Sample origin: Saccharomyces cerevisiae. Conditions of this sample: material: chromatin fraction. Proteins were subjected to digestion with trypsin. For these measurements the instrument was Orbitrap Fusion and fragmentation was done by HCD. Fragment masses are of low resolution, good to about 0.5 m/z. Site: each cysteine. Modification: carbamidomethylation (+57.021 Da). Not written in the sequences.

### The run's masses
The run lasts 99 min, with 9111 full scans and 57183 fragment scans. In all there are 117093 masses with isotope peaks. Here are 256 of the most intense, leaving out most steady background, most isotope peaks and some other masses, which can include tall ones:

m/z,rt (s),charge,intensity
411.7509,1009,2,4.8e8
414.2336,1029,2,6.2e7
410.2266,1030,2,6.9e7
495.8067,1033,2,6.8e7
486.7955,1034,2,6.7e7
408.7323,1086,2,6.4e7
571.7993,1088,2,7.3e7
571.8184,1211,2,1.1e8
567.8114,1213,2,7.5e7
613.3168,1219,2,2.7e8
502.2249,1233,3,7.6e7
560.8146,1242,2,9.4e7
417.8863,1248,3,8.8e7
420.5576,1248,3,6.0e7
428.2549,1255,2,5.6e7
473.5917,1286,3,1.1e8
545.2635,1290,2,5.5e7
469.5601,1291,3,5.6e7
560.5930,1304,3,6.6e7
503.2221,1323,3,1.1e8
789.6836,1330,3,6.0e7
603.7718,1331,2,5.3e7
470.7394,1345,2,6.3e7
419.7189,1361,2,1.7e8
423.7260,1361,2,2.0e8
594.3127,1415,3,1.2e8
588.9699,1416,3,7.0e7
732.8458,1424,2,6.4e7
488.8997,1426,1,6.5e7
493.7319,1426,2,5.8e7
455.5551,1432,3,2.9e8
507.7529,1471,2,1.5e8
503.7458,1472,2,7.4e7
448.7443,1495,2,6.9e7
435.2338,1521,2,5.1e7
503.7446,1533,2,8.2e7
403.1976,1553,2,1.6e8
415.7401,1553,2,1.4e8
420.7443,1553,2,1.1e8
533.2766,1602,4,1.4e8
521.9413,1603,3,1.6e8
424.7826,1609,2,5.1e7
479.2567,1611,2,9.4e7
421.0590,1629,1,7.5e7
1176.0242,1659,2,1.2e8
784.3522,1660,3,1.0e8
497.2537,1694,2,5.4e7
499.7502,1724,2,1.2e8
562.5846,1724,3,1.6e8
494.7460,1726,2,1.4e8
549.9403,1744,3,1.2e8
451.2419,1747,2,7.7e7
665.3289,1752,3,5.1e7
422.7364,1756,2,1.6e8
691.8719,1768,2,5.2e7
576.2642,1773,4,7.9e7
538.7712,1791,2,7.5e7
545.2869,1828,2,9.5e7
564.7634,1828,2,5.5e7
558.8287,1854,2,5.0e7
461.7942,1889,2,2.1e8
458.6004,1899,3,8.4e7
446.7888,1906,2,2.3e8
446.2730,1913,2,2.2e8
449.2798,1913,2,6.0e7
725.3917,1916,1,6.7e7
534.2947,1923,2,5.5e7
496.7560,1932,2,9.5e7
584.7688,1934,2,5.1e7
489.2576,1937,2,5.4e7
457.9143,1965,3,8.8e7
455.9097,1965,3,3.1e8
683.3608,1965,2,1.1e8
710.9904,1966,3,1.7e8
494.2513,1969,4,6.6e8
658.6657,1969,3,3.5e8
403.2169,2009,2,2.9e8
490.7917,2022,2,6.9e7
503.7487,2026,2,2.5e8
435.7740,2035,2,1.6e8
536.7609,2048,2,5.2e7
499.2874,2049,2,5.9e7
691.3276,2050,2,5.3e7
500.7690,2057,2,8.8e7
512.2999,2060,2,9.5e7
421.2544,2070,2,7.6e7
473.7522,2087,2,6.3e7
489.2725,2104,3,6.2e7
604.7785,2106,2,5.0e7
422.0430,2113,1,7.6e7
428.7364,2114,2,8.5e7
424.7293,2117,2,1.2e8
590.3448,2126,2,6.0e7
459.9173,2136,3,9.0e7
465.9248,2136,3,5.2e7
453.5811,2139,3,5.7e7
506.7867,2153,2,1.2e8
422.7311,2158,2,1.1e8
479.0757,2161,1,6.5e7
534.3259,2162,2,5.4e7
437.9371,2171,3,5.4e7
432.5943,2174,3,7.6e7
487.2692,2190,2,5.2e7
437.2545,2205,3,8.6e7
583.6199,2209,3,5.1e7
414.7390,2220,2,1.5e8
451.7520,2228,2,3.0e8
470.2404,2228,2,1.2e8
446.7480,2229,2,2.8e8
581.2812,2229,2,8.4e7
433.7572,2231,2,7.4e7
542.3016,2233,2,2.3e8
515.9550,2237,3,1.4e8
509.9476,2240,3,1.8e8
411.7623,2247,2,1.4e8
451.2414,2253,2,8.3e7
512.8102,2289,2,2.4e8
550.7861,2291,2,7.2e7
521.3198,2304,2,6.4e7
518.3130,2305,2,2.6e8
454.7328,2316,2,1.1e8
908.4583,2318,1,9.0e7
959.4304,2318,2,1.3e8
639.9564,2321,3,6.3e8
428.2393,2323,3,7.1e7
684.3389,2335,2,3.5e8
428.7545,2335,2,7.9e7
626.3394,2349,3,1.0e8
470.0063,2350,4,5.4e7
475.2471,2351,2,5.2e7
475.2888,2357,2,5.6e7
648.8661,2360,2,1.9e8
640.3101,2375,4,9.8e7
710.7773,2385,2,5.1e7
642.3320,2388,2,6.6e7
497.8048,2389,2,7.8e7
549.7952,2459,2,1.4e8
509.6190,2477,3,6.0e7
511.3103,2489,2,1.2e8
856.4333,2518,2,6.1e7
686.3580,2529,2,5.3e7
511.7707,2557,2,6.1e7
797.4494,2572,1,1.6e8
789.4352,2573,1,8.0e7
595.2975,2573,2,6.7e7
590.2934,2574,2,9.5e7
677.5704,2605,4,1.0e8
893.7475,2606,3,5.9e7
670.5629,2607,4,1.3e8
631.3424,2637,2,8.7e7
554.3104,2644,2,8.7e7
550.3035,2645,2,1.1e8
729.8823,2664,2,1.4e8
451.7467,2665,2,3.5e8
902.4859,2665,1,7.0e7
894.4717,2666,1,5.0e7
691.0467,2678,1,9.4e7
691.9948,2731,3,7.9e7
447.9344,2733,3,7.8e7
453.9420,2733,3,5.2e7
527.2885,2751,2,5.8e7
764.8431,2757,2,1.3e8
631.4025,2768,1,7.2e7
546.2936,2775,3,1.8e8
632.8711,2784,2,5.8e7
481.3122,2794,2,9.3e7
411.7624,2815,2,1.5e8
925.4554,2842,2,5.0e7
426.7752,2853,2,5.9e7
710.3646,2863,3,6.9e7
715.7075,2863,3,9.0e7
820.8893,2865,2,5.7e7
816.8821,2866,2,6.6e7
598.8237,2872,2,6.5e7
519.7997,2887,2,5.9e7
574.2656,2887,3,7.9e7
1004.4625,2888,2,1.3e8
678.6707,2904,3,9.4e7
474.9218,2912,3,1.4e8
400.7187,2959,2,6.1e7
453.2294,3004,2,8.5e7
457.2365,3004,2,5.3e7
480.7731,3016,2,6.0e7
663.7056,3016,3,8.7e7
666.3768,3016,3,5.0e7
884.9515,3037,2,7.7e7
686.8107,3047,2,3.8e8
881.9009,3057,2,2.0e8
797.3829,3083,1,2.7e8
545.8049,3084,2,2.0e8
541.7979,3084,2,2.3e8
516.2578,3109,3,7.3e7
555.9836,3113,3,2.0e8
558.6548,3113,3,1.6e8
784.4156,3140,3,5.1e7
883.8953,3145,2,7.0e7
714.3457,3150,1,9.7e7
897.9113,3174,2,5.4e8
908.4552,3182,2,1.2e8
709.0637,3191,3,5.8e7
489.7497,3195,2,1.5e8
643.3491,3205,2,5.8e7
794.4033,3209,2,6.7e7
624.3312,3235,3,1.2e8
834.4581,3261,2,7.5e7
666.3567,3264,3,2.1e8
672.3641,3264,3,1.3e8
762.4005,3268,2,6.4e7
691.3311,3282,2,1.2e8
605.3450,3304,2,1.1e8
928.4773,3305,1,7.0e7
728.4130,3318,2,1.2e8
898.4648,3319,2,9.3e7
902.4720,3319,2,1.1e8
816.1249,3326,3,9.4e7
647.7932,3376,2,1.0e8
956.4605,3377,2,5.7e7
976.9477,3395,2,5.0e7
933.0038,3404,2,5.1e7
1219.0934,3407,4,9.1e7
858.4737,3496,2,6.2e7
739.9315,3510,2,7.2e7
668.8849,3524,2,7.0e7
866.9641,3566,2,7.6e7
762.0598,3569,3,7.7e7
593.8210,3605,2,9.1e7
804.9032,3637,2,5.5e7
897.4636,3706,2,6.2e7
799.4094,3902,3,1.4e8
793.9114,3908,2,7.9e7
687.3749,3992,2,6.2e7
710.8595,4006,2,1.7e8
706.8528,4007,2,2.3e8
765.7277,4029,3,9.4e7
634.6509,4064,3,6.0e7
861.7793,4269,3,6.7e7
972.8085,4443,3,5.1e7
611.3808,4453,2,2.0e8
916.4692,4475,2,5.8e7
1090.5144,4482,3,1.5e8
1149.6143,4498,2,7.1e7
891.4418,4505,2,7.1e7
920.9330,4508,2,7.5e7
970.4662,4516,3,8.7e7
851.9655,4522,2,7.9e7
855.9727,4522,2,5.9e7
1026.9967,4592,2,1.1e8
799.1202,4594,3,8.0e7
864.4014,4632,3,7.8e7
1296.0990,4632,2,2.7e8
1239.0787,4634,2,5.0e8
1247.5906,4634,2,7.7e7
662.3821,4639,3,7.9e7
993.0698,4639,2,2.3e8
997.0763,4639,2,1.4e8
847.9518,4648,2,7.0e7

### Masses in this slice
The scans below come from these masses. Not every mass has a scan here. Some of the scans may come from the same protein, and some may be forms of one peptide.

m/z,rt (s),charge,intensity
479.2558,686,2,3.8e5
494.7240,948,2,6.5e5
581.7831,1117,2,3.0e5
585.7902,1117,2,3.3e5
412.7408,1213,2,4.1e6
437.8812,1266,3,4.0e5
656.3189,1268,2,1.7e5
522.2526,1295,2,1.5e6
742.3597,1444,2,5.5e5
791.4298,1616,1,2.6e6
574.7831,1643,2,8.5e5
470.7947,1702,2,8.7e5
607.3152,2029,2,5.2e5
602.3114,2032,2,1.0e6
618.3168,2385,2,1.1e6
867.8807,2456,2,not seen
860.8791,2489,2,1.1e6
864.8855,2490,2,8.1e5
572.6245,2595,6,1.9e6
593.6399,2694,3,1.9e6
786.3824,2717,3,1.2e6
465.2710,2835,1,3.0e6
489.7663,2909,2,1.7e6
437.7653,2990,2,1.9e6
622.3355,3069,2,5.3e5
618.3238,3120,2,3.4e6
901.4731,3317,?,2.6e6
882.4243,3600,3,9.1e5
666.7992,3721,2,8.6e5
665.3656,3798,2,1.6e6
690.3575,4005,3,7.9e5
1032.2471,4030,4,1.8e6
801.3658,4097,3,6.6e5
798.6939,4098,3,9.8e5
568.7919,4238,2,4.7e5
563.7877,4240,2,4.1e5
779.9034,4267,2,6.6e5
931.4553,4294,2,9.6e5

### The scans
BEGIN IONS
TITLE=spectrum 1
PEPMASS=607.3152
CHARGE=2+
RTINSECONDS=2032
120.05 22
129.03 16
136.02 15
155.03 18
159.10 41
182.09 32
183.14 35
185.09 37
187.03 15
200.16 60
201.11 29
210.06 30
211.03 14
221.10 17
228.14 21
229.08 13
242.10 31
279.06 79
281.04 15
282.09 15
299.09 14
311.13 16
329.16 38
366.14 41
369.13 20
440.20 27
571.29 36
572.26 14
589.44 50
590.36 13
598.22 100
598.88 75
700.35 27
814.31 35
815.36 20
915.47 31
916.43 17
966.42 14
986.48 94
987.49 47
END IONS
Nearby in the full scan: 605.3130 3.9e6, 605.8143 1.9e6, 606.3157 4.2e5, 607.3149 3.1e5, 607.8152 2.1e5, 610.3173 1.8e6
Best candidate: QVATNEMAALR(+10.01)
Confidence in the match: near certain
Not ruled out: -
What each peak is: 185.09 y1, 369.13 y3, 440.20 y4, 571.29 y5, 700.35 y6, 814.31 y7, 915.47 y8, 986.48 y9, 228.14 b2, 299.09 b3, 916.43 b9, 210.06 b2-H2O, 281.04 b3-H2O, 282.09 b3-NH3, 200.16 a2, 598.22 p-H2O++, 572.26 y5 13C, 815.36 y7 13C, 987.49 y9 13C

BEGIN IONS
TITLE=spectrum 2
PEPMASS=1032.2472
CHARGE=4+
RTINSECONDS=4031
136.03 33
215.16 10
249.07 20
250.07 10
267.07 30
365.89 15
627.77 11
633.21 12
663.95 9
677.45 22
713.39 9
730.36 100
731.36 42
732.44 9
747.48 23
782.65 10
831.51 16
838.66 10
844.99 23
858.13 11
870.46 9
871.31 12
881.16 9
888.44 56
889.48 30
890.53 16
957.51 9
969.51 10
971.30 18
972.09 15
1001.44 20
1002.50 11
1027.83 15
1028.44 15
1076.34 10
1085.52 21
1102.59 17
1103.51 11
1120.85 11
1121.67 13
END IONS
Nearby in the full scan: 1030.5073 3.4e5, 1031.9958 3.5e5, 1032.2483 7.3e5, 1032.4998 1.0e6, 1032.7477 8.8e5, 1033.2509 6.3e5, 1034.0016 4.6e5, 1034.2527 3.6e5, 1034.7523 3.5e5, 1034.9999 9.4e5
Best candidate: EHPFFTEGGHDVPLTNYLNAQYYTDITLGTPPQNFK at M+1
Confidence in the match: likely
Not ruled out: EHPFFTEGGHDVPLTN(+0.98)YLNAQYYTDITLGTPPQNFK [long shot]
What each peak is for the first candidate: 633.21 y5, 730.36 y6, 365.89 y6++, 831.51 y7, 888.44 y8, 1001.44 y9, 1102.59 y10, 267.07 b2, 627.77 b11++, 677.45 b12++, 782.65 b14++, 1028.44 b18++, 1120.85 b20++, 747.48 b20+++, 713.39 y6-NH3, 870.46 y8-H2O, 249.07 b2-H2O, 136.03 imm Y, 731.36 y6 13C, 889.48 y8 13C, 1103.51 y10 13C

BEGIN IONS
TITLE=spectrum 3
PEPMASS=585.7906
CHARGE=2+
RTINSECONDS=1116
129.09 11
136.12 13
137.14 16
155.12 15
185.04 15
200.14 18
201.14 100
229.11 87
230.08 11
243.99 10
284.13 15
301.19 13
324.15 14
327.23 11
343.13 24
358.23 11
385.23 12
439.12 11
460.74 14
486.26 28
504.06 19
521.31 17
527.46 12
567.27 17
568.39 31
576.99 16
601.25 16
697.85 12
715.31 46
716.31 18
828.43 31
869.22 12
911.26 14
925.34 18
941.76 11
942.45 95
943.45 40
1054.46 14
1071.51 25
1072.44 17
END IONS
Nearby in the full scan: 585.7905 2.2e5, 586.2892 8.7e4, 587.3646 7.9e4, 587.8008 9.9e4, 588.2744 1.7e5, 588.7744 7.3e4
Best candidate: VENLNDTTEK(+8.01)
Confidence in the match: near certain
Not ruled out: -
What each peak is: 155.12 y1, 284.13 y2, 385.23 y3, 486.26 y4, 601.25 y5, 301.19 y5++, 715.31 y6, 358.23 y6++, 828.43 y7, 942.45 y8, 1071.51 y9, 229.11 b2, 343.13 b3, 137.14 y1-H2O, 1054.46 y9-NH3, 439.12 b4-NH3, 201.14 a2, 576.99 p-H2O++, 716.31 y6 13C, 943.45 y8 13C, 1072.44 y9 13C

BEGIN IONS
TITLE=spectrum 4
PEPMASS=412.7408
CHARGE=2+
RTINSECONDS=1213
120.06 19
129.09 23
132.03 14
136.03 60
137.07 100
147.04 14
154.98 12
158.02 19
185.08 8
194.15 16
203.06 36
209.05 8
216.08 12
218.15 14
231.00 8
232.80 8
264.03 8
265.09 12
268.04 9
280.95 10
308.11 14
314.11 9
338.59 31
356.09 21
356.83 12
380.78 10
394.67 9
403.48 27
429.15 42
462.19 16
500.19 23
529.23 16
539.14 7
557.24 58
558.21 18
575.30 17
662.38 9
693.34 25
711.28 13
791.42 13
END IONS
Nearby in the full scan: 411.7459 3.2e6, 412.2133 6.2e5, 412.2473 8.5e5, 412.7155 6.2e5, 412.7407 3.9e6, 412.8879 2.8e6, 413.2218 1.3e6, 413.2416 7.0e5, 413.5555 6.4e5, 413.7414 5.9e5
Best candidate: R(+10.01)FDAGK(+8.01)I
Confidence in the match: near certain
Not ruled out: -
What each peak is: 132.03 y1, 268.04 y2, 314.11 b2, 429.15 b3, 500.19 b4, 557.24 b5, 693.34 b6, 539.14 b5-H2O, 529.23 a5, 120.06 imm F, 558.21 b5 13C

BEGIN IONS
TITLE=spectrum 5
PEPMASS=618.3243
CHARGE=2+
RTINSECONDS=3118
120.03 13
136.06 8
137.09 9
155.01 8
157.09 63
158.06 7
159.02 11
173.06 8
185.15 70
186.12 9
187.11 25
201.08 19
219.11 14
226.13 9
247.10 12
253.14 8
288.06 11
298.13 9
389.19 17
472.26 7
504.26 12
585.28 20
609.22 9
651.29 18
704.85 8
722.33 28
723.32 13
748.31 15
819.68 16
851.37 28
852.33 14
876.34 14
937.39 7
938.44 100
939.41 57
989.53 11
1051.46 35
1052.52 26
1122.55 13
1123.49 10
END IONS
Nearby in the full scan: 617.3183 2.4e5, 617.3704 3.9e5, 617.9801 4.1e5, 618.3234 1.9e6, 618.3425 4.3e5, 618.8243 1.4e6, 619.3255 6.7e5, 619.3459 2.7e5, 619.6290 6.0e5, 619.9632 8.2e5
Best candidate: LAISEAFDYAK(+8.01)
Confidence in the match: near certain
Not ruled out: -
What each peak is: 155.01 y1, 226.13 y2, 389.19 y3, 504.26 y4, 651.29 y5, 722.33 y6, 851.37 y7, 938.44 y8, 1051.46 y9, 1122.55 y10, 185.15 b2, 298.13 b3, 585.28 b6, 137.09 y1-H2O, 157.09 a2, 609.22 p-H2O++, 120.03 imm F, 136.06 imm Y, 723.32 y6 13C, 852.33 y7 13C, 939.41 y8 13C, 1052.52 y9 13C, 1123.49 y10 13C

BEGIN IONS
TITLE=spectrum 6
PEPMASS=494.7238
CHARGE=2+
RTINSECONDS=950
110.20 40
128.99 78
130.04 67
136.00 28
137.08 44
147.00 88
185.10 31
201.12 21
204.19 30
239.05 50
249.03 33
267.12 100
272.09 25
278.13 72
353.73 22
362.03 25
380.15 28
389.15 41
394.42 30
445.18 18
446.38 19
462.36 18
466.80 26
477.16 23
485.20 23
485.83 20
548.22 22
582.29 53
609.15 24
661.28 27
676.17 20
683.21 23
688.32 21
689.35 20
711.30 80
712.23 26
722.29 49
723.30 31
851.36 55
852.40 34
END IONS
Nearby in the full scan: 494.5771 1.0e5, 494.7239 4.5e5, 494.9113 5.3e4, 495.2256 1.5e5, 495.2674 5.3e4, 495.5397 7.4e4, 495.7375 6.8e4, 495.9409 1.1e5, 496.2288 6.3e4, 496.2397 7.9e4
Best candidate: HELSDEMK
Confidence in the match: near certain
Not ruled out: -
What each peak is: 147.00 y1, 278.13 y2, 609.15 y5, 722.29 y6, 851.36 y7, 267.12 b2, 380.15 b3, 582.29 b5, 711.30 b6, 128.99 y1-H2O, 249.03 b2-H2O, 239.05 a2, 362.03 b3-H2O or y6++, 485.83 p-H2O++, 712.23 b6 13C, 852.40 y7 13C

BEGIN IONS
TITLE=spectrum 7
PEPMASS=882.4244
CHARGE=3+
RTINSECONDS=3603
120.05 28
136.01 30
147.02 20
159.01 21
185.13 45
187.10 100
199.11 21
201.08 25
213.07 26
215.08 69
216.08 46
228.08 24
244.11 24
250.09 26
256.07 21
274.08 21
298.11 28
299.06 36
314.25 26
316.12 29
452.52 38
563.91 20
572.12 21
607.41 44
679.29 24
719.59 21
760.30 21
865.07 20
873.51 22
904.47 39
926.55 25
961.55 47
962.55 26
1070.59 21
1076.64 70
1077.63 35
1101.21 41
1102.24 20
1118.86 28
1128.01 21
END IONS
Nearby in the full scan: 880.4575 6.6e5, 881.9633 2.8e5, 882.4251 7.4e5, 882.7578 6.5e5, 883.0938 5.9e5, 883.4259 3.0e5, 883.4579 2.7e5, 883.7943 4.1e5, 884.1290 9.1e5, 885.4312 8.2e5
Best candidate: DVTEGSSNAHDEDVIDGPTVSIFIK
Confidence in the match: very likely
Not ruled out: -
What each peak is: 147.02 y1, 607.41 y5, 904.47 y8, 961.55 y9, 1076.64 y10, 1101.21 y21++, 215.08 b2, 316.12 b3, 679.29 b13++, 298.11 b3-H2O, 187.10 a2, 120.05 imm F, 962.55 y9 13C, 1077.63 y10 13C

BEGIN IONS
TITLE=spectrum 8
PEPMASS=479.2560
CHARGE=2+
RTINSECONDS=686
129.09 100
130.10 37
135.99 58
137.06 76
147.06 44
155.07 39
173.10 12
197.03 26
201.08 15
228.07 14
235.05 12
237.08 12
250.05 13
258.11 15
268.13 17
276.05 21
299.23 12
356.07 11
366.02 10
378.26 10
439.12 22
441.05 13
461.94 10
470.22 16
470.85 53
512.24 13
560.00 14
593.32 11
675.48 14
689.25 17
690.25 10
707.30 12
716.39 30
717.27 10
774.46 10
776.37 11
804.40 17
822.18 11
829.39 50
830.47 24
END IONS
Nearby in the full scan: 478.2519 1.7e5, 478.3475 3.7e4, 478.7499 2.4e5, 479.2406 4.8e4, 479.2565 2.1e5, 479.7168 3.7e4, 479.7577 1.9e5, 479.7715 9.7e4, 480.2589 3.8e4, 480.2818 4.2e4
Best candidate: KLNYYEK
Confidence in the match: near certain
Not ruled out: -
What each peak is: 147.06 y1, 276.05 y2, 439.12 y3, 716.39 y5, 829.39 y6, 356.07 b3, 129.09 y1-H2O, 258.11 y2-H2O, 470.22 p-H2O++, 135.99 imm Y, 717.27 y5 13C, 830.47 y6 13C

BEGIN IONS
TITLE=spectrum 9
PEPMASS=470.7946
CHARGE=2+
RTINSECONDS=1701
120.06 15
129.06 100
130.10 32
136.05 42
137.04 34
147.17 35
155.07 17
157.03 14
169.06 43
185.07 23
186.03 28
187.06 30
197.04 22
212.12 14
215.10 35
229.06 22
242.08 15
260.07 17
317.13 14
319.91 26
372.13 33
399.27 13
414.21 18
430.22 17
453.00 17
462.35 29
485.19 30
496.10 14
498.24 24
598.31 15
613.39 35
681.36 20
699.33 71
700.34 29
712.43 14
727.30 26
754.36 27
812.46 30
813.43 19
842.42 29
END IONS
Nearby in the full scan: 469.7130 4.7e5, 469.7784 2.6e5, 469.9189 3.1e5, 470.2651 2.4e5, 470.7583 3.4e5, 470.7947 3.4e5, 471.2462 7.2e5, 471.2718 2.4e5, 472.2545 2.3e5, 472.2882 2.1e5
Best candidate: KIGPDGLIK
Confidence in the match: near certain
Not ruled out: -
What each peak is: 147.17 y1, 260.07 y2, 430.22 y4, 699.33 y7, 812.46 y8, 242.08 b2, 681.36 b7, 129.06 y1-H2O, 700.34 y7 13C, 813.43 y8 13C

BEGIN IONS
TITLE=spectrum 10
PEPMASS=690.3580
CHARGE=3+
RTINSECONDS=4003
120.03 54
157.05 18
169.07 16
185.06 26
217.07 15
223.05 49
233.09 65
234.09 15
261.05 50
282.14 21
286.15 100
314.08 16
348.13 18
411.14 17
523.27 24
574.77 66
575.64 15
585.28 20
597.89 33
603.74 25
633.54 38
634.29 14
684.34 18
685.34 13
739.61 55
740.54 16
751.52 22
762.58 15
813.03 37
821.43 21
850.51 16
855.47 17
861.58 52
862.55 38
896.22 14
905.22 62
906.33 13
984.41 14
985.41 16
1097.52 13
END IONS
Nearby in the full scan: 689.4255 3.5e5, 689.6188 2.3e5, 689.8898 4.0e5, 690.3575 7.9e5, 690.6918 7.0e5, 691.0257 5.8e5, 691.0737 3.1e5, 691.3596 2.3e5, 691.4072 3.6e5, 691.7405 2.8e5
Best candidate: LFSPFGELEEVHVALDTR(+10.01)
Confidence in the match: near certain
Not ruled out: -
What each peak is: 185.06 y1, 286.15 y2, 585.28 y5, 684.34 y6, 821.43 y7, 411.14 y7++, 739.61 y13++, 813.03 y14++, 861.58 y15++, 574.77 y15+++, 905.22 y16++, 603.74 y16+++, 261.05 b2, 348.13 b3, 233.09 a2, 120.03 imm F

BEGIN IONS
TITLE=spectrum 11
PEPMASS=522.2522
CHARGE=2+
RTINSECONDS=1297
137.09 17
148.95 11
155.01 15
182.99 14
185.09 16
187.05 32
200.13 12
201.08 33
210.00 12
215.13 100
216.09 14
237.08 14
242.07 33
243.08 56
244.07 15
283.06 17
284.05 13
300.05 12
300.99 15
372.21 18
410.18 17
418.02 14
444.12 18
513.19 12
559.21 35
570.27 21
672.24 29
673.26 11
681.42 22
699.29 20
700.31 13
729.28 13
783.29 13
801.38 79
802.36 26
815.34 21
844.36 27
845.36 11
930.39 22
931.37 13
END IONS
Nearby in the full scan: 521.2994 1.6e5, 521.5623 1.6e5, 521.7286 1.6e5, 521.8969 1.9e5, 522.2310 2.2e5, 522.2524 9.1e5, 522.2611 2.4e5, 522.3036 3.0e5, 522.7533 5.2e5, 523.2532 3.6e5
Best candidate: LEEIDSDSK(+8.01)
Confidence in the match: near certain
Not ruled out: -
What each peak is: 155.01 y1, 242.07 y2, 444.12 y4, 559.21 y5, 672.24 y6, 801.38 y7, 930.39 y8, 243.08 b2, 372.21 b3, 137.09 y1-H2O, 783.29 y7-H2O, 215.13 a2, 513.19 p-H2O++, 673.26 y6 13C, 931.37 y8 13C

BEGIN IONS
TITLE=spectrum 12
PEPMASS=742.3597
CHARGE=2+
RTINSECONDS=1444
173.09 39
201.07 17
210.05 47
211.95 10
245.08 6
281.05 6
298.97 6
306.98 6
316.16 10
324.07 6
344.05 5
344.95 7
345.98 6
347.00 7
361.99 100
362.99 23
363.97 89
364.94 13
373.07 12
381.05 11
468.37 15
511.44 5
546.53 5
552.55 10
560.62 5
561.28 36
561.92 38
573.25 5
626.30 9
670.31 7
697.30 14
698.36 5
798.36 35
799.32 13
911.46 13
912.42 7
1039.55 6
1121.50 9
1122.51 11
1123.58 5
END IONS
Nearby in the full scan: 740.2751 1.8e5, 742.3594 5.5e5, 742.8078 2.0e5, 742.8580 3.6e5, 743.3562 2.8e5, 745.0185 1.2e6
Best candidate: TVDEQITANENNK(+8.01)
Confidence in the match: near certain
Not ruled out: -
What each peak is: 626.30 y5, 697.30 y6, 798.36 y7, 911.46 y8, 1039.55 y9, 201.07 b2, 316.16 b3, 573.25 b5, 511.44 y9-H2O++, 173.09 a2, 698.36 y6 13C, 799.32 y7 13C, 912.42 y8 13C

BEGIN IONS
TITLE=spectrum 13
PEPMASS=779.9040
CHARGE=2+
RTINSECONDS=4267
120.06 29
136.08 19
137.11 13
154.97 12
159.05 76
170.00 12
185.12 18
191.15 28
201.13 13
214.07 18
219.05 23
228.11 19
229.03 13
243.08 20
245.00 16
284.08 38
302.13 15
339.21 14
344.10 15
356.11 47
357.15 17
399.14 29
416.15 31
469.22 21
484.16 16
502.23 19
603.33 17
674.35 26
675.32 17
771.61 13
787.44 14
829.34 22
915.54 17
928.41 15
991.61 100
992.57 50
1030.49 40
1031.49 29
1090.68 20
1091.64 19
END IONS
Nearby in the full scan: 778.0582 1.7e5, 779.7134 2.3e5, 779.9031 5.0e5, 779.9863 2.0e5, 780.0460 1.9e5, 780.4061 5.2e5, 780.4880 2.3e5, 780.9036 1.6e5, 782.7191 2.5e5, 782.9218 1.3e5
Best candidate: WNDIDQIATSLFK(+8.01)
Confidence in the match: near certain
Not ruled out: -
What each peak is: 154.97 y1, 302.13 y2, 502.23 y4, 603.33 y5, 674.35 y6, 787.44 y7, 915.54 y8, 1030.49 y9, 416.15 b3, 399.14 b3-NH3, 928.41 a8, 284.08 b2-NH3 or y2-H2O, 120.06 imm F, 1031.49 y9 13C

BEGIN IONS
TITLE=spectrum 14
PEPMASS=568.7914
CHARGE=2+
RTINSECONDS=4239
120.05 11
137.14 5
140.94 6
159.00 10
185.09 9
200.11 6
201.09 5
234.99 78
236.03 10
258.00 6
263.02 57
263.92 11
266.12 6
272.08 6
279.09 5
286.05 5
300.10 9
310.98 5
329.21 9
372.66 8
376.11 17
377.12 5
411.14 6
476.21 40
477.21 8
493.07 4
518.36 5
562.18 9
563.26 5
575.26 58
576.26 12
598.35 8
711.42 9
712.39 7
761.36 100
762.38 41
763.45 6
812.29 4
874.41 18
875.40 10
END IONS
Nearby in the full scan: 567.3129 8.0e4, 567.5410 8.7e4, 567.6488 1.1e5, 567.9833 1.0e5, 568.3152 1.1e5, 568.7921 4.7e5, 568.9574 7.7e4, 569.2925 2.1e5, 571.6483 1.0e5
Best candidate: DFIWVFSGR(+10.01)
Confidence in the match: near certain
Not ruled out: -
What each peak is: 185.09 y1, 329.21 y3, 476.21 y4, 575.26 y5, 761.36 y6, 874.41 y7, 263.02 b2, 376.11 b3, 562.18 b4, 279.09 y5-H2O++, 234.99 a2, 120.05 imm F, 159.00 imm W, 377.12 b3 13C, 477.21 y4 13C, 576.26 y5 13C, 762.38 y6 13C, 875.40 y7 13C

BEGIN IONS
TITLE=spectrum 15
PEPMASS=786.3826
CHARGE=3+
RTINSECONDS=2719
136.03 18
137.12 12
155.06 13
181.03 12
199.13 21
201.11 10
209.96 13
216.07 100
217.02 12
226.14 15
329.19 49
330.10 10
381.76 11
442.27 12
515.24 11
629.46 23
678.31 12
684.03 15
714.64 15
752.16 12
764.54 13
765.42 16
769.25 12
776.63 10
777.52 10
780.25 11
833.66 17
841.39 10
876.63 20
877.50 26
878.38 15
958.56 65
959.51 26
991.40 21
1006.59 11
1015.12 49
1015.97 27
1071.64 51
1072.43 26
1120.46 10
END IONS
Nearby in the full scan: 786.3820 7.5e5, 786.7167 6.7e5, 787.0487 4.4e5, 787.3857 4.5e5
Best candidate: SQLLYSHSLAHELAEYCEAK(+8.01)
Confidence in the match: near certain
Not ruled out: -
What each peak is: 155.06 y1, 226.14 y2, 515.24 y4, 678.31 y5, 878.38 y7, 991.40 y8, 1120.46 y9, 629.46 y10++, 833.66 y14++, 958.56 y16++, 1015.12 y17++, 1071.64 y18++, 216.07 b2, 329.19 b3, 442.27 b4, 684.03 b12++, 199.13 b2-NH3, 136.03 imm Y

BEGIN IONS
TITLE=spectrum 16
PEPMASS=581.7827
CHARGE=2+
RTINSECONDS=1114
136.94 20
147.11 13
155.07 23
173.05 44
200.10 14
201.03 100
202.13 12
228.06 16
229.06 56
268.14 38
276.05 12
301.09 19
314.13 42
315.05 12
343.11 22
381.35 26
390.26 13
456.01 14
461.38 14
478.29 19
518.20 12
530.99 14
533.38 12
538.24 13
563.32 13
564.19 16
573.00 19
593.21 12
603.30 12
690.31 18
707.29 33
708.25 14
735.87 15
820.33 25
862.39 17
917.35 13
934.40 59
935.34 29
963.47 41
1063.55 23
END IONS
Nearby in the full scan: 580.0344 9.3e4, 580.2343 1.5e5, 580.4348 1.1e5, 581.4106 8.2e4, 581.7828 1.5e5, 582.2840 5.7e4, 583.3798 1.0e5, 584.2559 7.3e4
Against scan 3, the neutral mass is about 8.02 Da lighter. Shared peaks include scan 3's b2 and b3. Moved by the same mass: scan 3's y1 to 147.11, y2 to 276.05, y4 to 478.29, y5 to 593.21, y6 to 707.29.
Best candidate: VENLNDTTEK
Confidence in the match: near certain
Not ruled out: -
What each peak is: 147.11 y1, 276.05 y2, 478.29 y4, 593.21 y5, 707.29 y6, 820.33 y7, 934.40 y8, 1063.55 y9, 229.06 b2, 343.11 b3, 690.31 y6-NH3, 917.35 y8-NH3, 201.03 a2, 573.00 p-H2O++, 708.25 y6 13C, 935.34 y8 13C

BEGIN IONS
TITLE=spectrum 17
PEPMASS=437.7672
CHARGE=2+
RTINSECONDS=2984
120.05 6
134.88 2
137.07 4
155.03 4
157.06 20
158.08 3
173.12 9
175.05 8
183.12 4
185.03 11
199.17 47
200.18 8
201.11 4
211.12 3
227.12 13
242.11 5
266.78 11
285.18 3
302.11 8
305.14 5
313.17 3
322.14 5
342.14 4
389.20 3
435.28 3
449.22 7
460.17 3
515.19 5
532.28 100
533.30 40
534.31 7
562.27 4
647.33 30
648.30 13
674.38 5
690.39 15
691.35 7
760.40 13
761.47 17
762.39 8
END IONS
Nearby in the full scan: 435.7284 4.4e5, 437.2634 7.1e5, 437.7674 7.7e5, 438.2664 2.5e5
Best candidate: LAGALFFK(+8.01)
Confidence in the match: near certain
Not ruled out: -
What each peak is: 155.03 y1, 302.11 y2, 449.22 y3, 562.27 y4, 690.39 y6, 761.47 y7, 185.03 b2, 242.11 b3, 313.17 b4, 137.07 y1-H2O, 157.06 a2, 120.05 imm F, 691.35 y6 13C, 762.39 y7 13C

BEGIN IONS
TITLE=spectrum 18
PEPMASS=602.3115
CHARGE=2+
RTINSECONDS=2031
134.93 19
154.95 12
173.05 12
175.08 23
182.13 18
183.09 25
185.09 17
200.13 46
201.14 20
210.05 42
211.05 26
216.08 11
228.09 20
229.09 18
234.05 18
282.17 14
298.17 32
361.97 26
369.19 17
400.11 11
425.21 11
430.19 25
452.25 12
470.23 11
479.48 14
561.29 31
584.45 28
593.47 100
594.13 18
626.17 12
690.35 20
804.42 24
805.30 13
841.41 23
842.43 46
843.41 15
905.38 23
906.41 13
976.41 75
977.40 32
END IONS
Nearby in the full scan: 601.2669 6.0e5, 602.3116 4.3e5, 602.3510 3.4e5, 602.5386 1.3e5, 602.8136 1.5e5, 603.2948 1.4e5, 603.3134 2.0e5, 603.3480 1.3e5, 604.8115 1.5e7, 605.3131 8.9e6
Compared with scan 1, this peptide measures about 10.01 Da lighter. The peaks in common include scan 1's b2. Moved by the same mass: that scan's y1 to 175.08, y4 to 430.19, y5 to 561.29, y6 to 690.35, y7 to 804.42.
Best candidate: QVATNEMAALR
Confidence in the match: near certain
Not ruled out: -
What each peak is: 175.08 y1, 430.19 y4, 561.29 y5, 690.35 y6, 804.42 y7, 905.38 y8, 976.41 y9, 228.09 b2, 400.11 b4, 210.05 b2-H2O, 282.17 b3-NH3, 626.17 b6-NH3, 200.13 a2, 593.47 p-H2O++, 805.30 y7 13C, 906.41 y8 13C, 977.40 y9 13C

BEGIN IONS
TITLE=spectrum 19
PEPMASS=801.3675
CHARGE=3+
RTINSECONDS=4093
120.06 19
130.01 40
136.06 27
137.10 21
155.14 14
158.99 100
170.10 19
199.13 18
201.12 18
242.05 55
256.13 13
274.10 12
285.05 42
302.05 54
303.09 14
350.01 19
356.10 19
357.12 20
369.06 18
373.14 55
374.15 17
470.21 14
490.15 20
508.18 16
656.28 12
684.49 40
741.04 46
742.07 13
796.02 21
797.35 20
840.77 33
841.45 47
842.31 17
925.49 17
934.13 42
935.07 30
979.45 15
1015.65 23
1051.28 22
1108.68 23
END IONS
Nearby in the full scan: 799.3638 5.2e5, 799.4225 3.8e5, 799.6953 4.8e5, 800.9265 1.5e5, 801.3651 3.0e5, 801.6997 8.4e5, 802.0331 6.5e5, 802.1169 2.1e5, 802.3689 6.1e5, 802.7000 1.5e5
Best candidate: WDAYWSLLSGDEHGEWLDSK(+8.01)
Confidence in the match: near certain
Not ruled out: -
What each peak is: 155.14 y1, 242.05 y2, 357.12 y3, 470.21 y4, 656.28 y5, 842.31 y7, 979.45 y8, 490.15 y8++, 684.49 y12++, 741.04 y13++, 797.35 y14++, 840.77 y15++, 934.13 y16++, 1015.65 y17++, 1051.28 y18++, 1108.68 y19++, 302.05 b2, 373.14 b3, 356.10 b3-NH3, 274.10 a2, 508.18 a4, 136.06 imm Y, 158.99 imm W, 374.15 b3 13C

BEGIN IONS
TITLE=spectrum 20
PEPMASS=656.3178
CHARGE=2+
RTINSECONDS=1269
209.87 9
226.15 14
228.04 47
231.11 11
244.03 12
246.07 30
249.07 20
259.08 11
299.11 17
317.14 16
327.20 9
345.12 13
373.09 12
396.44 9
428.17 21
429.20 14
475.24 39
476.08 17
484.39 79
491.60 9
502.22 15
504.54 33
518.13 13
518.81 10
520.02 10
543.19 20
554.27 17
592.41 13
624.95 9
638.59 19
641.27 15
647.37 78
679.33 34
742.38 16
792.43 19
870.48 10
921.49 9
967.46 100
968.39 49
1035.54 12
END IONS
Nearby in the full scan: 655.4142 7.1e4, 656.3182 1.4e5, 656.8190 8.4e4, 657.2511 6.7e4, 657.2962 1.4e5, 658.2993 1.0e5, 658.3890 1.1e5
Best candidate: EFNEIK(+8.01)DENR(+10.01)
Confidence in the match: near certain
Not ruled out: -
What each peak is: 299.11 y2, 428.17 y3, 543.19 y4, 679.33 y5, 792.43 y6, 921.49 y7, 1035.54 y8, 259.08 b2-H2O, 373.09 b3-H2O, 502.22 b4-H2O, 249.07 a2, 647.37 p-H2O++

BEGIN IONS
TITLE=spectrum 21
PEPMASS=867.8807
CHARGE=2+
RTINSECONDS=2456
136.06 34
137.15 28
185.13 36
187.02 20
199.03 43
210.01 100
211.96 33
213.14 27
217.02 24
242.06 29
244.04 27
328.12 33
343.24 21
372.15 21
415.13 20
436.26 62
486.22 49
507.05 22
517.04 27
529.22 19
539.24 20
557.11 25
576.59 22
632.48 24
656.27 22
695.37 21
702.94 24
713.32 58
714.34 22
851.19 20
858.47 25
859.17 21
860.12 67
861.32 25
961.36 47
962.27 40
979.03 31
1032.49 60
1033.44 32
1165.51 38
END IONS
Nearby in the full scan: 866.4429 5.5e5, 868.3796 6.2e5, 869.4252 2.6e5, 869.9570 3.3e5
Best candidate: DTENGGEATFGGIDESK(+8.01)
Confidence in the match: near certain
Not ruled out: -
What each peak is: 242.06 y2, 486.22 y4, 656.27 y6, 713.32 y7, 860.12 y8, 961.36 y9, 1032.49 y10, 217.02 b2, 517.04 b5, 702.94 b7, 199.03 b2-H2O, 328.12 b3-H2O, 557.11 b6-NH3, 695.37 y14++ or y7-H2O, 714.34 y7 13C, 1033.44 y10 13C

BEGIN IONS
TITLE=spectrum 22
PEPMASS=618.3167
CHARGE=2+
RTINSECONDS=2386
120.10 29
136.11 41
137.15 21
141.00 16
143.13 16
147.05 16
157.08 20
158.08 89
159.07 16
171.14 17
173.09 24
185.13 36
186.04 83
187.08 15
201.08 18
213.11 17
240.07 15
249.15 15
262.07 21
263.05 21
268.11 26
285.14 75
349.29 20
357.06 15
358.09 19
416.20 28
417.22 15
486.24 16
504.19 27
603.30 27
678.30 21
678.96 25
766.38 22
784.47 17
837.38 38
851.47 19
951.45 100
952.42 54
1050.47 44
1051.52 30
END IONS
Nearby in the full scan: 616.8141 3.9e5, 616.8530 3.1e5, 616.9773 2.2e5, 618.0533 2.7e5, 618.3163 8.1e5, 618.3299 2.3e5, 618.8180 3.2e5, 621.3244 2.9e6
Best candidate: NAVNAYVELDK
Confidence in the match: near certain
Not ruled out: -
What each peak is: 147.05 y1, 262.07 y2, 504.19 y4, 603.30 y5, 766.38 y6, 837.38 y7, 951.45 y8, 1050.47 y9, 186.04 b2, 285.14 b3, 358.09 y3-NH3, 486.24 y4-H2O, 268.11 b3-NH3, 158.08 a2, 136.11 imm Y, 952.42 y8 13C, 1051.52 y9 13C

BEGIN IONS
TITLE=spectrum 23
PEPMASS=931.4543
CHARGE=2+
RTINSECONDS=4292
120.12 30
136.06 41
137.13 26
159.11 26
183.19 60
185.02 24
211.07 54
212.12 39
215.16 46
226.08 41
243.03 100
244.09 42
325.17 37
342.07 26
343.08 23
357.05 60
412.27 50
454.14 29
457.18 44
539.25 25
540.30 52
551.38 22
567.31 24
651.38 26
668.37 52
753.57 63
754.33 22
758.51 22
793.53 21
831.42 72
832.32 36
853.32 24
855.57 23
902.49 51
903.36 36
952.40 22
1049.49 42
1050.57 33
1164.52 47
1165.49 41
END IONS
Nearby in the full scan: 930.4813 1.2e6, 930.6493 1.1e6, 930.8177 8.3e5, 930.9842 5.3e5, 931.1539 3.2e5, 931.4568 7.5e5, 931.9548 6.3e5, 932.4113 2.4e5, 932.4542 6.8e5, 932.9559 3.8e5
Best candidate: IENPLMDFAYQQWAK(+8.01)
Confidence in the match: near certain
Not ruled out: -
What each peak is: 226.08 y2, 412.27 y3, 540.30 y4, 668.37 y5, 831.42 y6, 902.49 y7, 1049.49 y8, 1164.52 y9, 753.57 y12++, 243.03 b2, 357.05 b3, 454.14 b4, 567.31 b5, 651.38 y5-NH3, 215.16 a2, 539.25 a5, 120.12 imm F, 136.06 imm Y, 159.11 imm W, 832.32 y6 13C, 903.36 y7 13C, 1050.57 y8 13C, 1165.49 y9 13C

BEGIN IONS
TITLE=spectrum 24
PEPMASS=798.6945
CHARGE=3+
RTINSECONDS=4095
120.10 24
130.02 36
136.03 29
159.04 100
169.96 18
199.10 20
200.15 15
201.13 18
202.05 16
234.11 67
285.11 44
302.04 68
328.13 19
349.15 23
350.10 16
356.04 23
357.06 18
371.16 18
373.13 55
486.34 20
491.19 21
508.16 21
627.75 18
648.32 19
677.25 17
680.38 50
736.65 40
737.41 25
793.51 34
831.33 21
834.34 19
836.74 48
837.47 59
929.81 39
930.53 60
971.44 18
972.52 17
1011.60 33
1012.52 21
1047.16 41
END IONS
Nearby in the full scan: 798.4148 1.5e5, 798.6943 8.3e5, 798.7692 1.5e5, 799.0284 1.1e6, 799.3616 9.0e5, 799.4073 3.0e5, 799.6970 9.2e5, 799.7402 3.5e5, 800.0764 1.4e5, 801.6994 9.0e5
Compared with scan 19, the neutral mass is about 8.02 Da lighter. The peaks in common include that scan's b2 and b3. Shifted by that mass: scan 19's y2 to 234.11, y3 to 349.15, y5 to 648.32, y7 to 834.34, y8 to 971.44.
Best candidate: WDAYWSLLSGDEHGEWLDSK
Confidence in the match: near certain
Not ruled out: -
What each peak is: 234.11 y2, 349.15 y3, 648.32 y5, 834.34 y7, 971.44 y8, 486.34 y8++, 680.38 y12++, 793.51 y14++, 836.74 y15++, 929.81 y16++, 1011.60 y17++, 1047.16 y18++, 302.04 b2, 373.13 b3, 627.75 y11-H2O++, 508.16 a4, 736.65 y13++ or y19+++, 136.03 imm Y, 159.04 imm W

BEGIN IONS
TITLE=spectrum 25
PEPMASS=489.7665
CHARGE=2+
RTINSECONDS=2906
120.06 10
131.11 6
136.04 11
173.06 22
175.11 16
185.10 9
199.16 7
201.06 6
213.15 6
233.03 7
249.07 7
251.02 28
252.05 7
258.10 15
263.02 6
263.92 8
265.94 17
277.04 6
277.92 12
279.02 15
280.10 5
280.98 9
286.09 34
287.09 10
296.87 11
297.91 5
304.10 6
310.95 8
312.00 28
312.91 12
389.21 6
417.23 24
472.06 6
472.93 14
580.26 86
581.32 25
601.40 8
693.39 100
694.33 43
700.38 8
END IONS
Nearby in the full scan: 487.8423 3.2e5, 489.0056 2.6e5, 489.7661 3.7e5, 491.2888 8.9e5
Best candidate: DGIIYLER
Confidence in the match: near certain
Not ruled out: -
What each peak is: 175.11 y1, 304.10 y2, 417.23 y3, 580.26 y4, 693.39 y5, 173.06 b2, 286.09 b3, 258.10 a3, 136.04 imm Y, 581.32 y4 13C, 694.33 y5 13C

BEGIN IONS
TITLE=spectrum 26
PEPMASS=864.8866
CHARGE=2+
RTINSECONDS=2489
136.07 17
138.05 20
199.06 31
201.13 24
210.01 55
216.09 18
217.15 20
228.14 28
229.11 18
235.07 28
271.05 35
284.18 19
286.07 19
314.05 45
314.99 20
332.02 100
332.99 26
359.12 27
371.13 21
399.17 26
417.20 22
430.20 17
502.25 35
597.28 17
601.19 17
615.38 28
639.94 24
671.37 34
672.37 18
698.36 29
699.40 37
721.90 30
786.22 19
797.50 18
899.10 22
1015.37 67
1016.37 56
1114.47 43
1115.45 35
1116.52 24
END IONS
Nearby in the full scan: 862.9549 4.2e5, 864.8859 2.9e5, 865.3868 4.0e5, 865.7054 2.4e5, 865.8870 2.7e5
Best candidate: DTDIGLVNDDANSDEK(+8.01)
Confidence in the match: near certain
Not ruled out: -
What each peak is: 284.18 y2, 399.17 y3, 671.37 y6, 786.22 y7, 1015.37 y9, 1114.47 y10, 699.40 y13++, 217.15 b2, 332.02 b3, 502.25 b5, 615.38 b6, 138.05 y1-NH3, 199.06 b2-H2O, 314.05 b3-H2O, 597.28 b6-H2O, 417.20 a4, 672.37 y6 13C, 1115.45 y10 13C

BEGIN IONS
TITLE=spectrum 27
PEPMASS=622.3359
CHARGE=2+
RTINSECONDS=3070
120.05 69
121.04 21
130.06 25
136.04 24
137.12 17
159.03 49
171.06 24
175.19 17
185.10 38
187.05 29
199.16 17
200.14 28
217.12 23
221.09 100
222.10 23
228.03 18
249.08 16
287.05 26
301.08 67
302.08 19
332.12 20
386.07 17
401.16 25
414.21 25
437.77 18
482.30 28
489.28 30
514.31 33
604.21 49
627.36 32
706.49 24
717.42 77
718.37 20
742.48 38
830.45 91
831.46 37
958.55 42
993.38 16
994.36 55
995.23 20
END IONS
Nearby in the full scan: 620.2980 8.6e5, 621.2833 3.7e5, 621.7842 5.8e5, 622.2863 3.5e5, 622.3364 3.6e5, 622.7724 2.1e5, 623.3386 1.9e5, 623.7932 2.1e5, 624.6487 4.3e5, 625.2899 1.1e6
Best candidate: DANILIDTVNR
Confidence in the match: near certain
Not ruled out: -
What each peak is: 175.19 y1, 489.28 y4, 604.21 y5, 717.42 y6, 830.45 y7, 187.05 b2, 301.08 b3, 414.21 b4, 159.03 a2, 718.37 y6 13C, 831.46 y7 13C

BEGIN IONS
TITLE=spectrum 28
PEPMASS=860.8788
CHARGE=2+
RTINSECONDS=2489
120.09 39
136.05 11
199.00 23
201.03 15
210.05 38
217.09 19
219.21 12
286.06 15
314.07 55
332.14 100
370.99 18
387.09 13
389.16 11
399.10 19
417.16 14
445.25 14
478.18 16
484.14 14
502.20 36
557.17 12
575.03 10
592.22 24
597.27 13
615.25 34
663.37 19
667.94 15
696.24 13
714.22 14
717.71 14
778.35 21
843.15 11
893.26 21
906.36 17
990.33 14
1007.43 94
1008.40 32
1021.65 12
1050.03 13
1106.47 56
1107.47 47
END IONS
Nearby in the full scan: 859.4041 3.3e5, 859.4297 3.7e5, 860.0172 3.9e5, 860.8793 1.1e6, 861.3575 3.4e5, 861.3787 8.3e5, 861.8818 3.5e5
Compared with scan 26, the neutral mass is about 8.02 Da lighter. Recurring here: that scan's b2, b3, b5 and b6. Shifted by that mass: scan 26's y6 to 663.37, y7 to 778.35, y9 to 1007.43, y10 to 1106.47.
Best candidate: DTDIGLVNDDANSDEK
Confidence in the match: near certain
Not ruled out: -
What each peak is: 478.18 y4, 592.22 y5, 663.37 y6, 778.35 y7, 893.26 y8, 1007.43 y9, 1106.47 y10, 217.09 b2, 332.14 b3, 445.25 b4, 502.20 b5, 615.25 b6, 990.33 y9-NH3, 199.00 b2-H2O, 314.07 b3-H2O, 484.14 b5-H2O, 597.27 b6-H2O, 696.24 b7-H2O, 417.16 a4, 1008.40 y9 13C, 1107.47 y10 13C

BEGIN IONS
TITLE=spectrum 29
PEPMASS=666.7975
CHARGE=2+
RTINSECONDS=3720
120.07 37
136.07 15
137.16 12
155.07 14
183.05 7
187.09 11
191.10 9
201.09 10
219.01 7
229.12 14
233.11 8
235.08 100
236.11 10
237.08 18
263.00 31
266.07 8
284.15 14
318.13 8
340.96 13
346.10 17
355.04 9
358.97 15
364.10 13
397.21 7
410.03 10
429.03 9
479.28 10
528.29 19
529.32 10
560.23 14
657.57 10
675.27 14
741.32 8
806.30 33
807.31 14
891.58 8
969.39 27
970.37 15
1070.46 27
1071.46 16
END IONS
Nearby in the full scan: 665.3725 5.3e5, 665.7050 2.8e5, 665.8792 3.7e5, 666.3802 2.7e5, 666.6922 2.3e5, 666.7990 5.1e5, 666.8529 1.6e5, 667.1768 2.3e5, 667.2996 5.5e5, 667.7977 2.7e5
Best candidate: DFTYMDYLEK(+8.01)
Confidence in the match: near certain
Not ruled out: -
What each peak is: 155.07 y1, 284.15 y2, 397.21 y3, 560.23 y4, 675.27 y5, 806.30 y6, 969.39 y7, 1070.46 y8, 263.00 b2, 364.10 b3, 266.07 y2-H2O, 346.10 b3-H2O, 235.08 a2, 657.57 p-H2O++, 120.07 imm F, 136.07 imm Y, 807.31 y6 13C, 970.37 y7 13C, 1071.46 y8 13C

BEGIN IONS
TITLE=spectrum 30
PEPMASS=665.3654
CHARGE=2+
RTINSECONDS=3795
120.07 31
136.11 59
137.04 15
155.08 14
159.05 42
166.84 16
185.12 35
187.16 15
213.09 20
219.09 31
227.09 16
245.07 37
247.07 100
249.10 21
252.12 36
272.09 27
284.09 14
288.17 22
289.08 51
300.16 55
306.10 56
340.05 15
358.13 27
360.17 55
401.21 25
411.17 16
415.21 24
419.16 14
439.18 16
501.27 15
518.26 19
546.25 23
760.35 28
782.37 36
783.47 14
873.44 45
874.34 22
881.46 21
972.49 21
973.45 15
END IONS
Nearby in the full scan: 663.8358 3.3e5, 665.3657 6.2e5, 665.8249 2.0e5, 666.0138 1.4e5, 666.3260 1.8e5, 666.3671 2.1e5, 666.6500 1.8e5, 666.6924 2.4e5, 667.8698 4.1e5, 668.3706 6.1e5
Best candidate: EDLVLMTLYPK(+8.01)
Confidence in the match: near certain
Not ruled out: -
What each peak is: 155.08 y1, 252.12 y2, 415.21 y3, 760.35 y6, 873.44 y7, 972.49 y8, 245.07 b2, 358.13 b3, 227.09 b2-H2O, 340.05 b3-H2O, 439.18 b4-H2O, 136.11 imm Y, 874.34 y7 13C, 973.45 y8 13C

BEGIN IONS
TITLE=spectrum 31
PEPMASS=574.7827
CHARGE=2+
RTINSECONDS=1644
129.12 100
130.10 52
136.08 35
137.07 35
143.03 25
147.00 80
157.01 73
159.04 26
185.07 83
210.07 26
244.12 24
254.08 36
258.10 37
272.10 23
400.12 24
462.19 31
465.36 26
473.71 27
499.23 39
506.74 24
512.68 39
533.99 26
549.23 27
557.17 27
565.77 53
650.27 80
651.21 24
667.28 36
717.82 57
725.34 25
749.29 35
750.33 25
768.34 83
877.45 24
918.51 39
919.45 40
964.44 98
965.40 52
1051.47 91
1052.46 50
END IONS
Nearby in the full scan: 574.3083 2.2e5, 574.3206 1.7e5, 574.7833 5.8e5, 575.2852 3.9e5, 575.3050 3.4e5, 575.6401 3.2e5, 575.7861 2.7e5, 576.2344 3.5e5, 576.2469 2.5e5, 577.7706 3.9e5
Best candidate: PSSQVTSWEK
Confidence in the match: near certain
Not ruled out: -
What each peak is: 147.00 y1, 462.19 y3, 549.23 y4, 650.27 y5, 749.29 y6, 877.45 y7, 964.44 y8, 1051.47 y9, 185.07 b2, 272.10 b3, 400.12 b4, 499.23 b5, 129.12 y1-H2O, 473.71 y8-H2O++, 254.08 b3-H2O, 157.01 a2, 244.12 a3, 565.77 p-H2O++, 159.04 imm W, 651.21 y5 13C, 965.40 y8 13C, 1052.46 y9 13C

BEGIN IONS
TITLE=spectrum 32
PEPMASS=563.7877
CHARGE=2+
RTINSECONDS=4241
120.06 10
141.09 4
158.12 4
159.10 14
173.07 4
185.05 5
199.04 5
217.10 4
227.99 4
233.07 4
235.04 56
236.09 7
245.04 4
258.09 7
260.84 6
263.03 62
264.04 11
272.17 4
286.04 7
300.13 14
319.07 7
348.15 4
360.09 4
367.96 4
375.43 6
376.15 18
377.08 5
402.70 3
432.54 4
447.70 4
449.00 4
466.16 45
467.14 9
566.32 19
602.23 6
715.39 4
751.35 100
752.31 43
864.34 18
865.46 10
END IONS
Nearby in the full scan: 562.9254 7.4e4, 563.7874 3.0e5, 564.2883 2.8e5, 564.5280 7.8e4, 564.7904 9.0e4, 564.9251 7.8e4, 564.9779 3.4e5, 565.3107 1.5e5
Compared with scan 14, the neutral mass is about 10.01 Da lighter. Recurring here: that scan's b2 and b3. Moved by the same mass: that scan's y3 to 319.07, y4 to 466.16, y6 to 751.35, y7 to 864.34.
Best candidate: DFIWVFSGR
Confidence in the match: near certain
Not ruled out: -
What each peak is: 319.07 y3, 466.16 y4, 751.35 y6, 864.34 y7, 263.03 b2, 376.15 b3, 158.12 y1-NH3, 245.04 b2-H2O, 235.04 a2, 348.15 a3, 120.06 imm F, 159.10 imm W, 377.08 b3 13C, 467.14 y4 13C, 752.31 y6 13C, 865.46 y7 13C

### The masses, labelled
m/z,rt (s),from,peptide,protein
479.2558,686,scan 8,KLNYYEK,CST6
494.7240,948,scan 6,HELSDEMK,PEP4
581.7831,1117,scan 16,VENLNDTTEK,SMC2
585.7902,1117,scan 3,VENLNDTTEK(+8.01),SMC2
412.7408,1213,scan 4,R(+10.01)FDAGK(+8.01)I,SOD2
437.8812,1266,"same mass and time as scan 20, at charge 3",EFNEIK(+8.01)DENR(+10.01),CST6
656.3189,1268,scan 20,EFNEIK(+8.01)DENR(+10.01),CST6
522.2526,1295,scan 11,LEEIDSDSK(+8.01),COQ5
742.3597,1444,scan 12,TVDEQITANENNK(+8.01),CSE1
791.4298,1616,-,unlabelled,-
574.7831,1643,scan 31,PSSQVTSWEK,MRD1
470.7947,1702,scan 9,KIGPDGLIK,TYW1
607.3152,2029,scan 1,QVATNEMAALR(+10.01),MRD1
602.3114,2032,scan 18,QVATNEMAALR,MRD1
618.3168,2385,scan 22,NAVNAYVELDK,MRD1
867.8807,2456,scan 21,DTENGGEATFGGIDESK(+8.01),PEP4
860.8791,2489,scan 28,DTDIGLVNDDANSDEK,MRD1
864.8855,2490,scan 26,DTDIGLVNDDANSDEK(+8.01),MRD1
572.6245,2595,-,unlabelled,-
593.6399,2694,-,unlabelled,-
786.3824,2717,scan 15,SQLLYSHSLAHELAEYCEAK(+8.01),GLY1
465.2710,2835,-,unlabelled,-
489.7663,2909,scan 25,DGIIYLER,MRD1
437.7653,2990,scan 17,LAGALFFK(+8.01),CSE1
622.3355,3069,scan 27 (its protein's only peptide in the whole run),DANILIDTVNR,YGL117W (rests on one peptide)
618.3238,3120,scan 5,LAISEAFDYAK(+8.01),GLY1
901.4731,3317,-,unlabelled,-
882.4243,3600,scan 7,DVTEGSSNAHDEDVIDGPTVSIFIK,MRD1
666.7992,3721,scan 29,DFTYMDYLEK(+8.01),TYW1
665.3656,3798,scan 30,EDLVLMTLYPK(+8.01),PRI1
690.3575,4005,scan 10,LFSPFGELEEVHVALDTR(+10.01),MRD1
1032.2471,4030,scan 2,EHPFFTEGGHDVPLTNYLNAQYYTDITLGTPPQNFK at M+1 (uncertain),PEP4
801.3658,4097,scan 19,WDAYWSLLSGDEHGEWLDSK(+8.01),PMU1
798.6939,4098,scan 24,WDAYWSLLSGDEHGEWLDSK,PMU1
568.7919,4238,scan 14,DFIWVFSGR(+10.01),PRI1
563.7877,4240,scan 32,DFIWVFSGR,PRI1
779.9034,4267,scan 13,WNDIDQIATSLFK(+8.01),PRI1
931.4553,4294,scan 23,IENPLMDFAYQQWAK(+8.01),COQ5

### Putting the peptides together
- Scans 1, 7, 10, 18, 22, 25, 26, 28 and 31: 7 peptides of Multiple RNA-binding domain-containing protein 1 (MRD1, Q06106). These scans cover residues 160-169, 252-267, 364-381, 398-408, 594-601, 644-668 and 859-869 of its 887 residues.
- Scans 2, 6 and 21: 3 peptides of Saccharopepsin (PEP4, P07267). These scans cover residues 32-39, 70-105 and 238-254 of its 405 residues.
- Scans 5 and 15: 2 peptides of Low specificity L-threonine aldolase (GLY1, P37303). These scans cover residues 264-283 and 342-352 of its 387 residues.
- Scans 8 and 20: 2 peptides of ATF/CREB activator 2 (CST6, P40535). These scans cover residues 456-465 and 470-476 of its 587 residues.
- Scans 9 and 29: 2 peptides of S-adenosyl-L-methionine-dependent tRNA 4-demethylwyosine synthase (TYW1, Q08960). These scans cover residues 182-190 and 755-764 of its 810 residues.
- Scans 11 and 23: 2 peptides of 2-methoxy-6-polyprenyl-1,4-benzoquinol methylase, mitochondrial (COQ5, P49017). These scans cover residues 183-191 and 231-245 of its 307 residues.
- Scans 12 and 17: 2 peptides of Importin alpha re-exporter (CSE1, P33307). These scans cover residues 55-62 and 184-196 of its 960 residues.
- Scans 13, 14, 30 and 32: 3 peptides of DNA primase small subunit (PRI1, P10363). These scans cover residues 156-164, 274-286 and 302-312 of its 409 residues.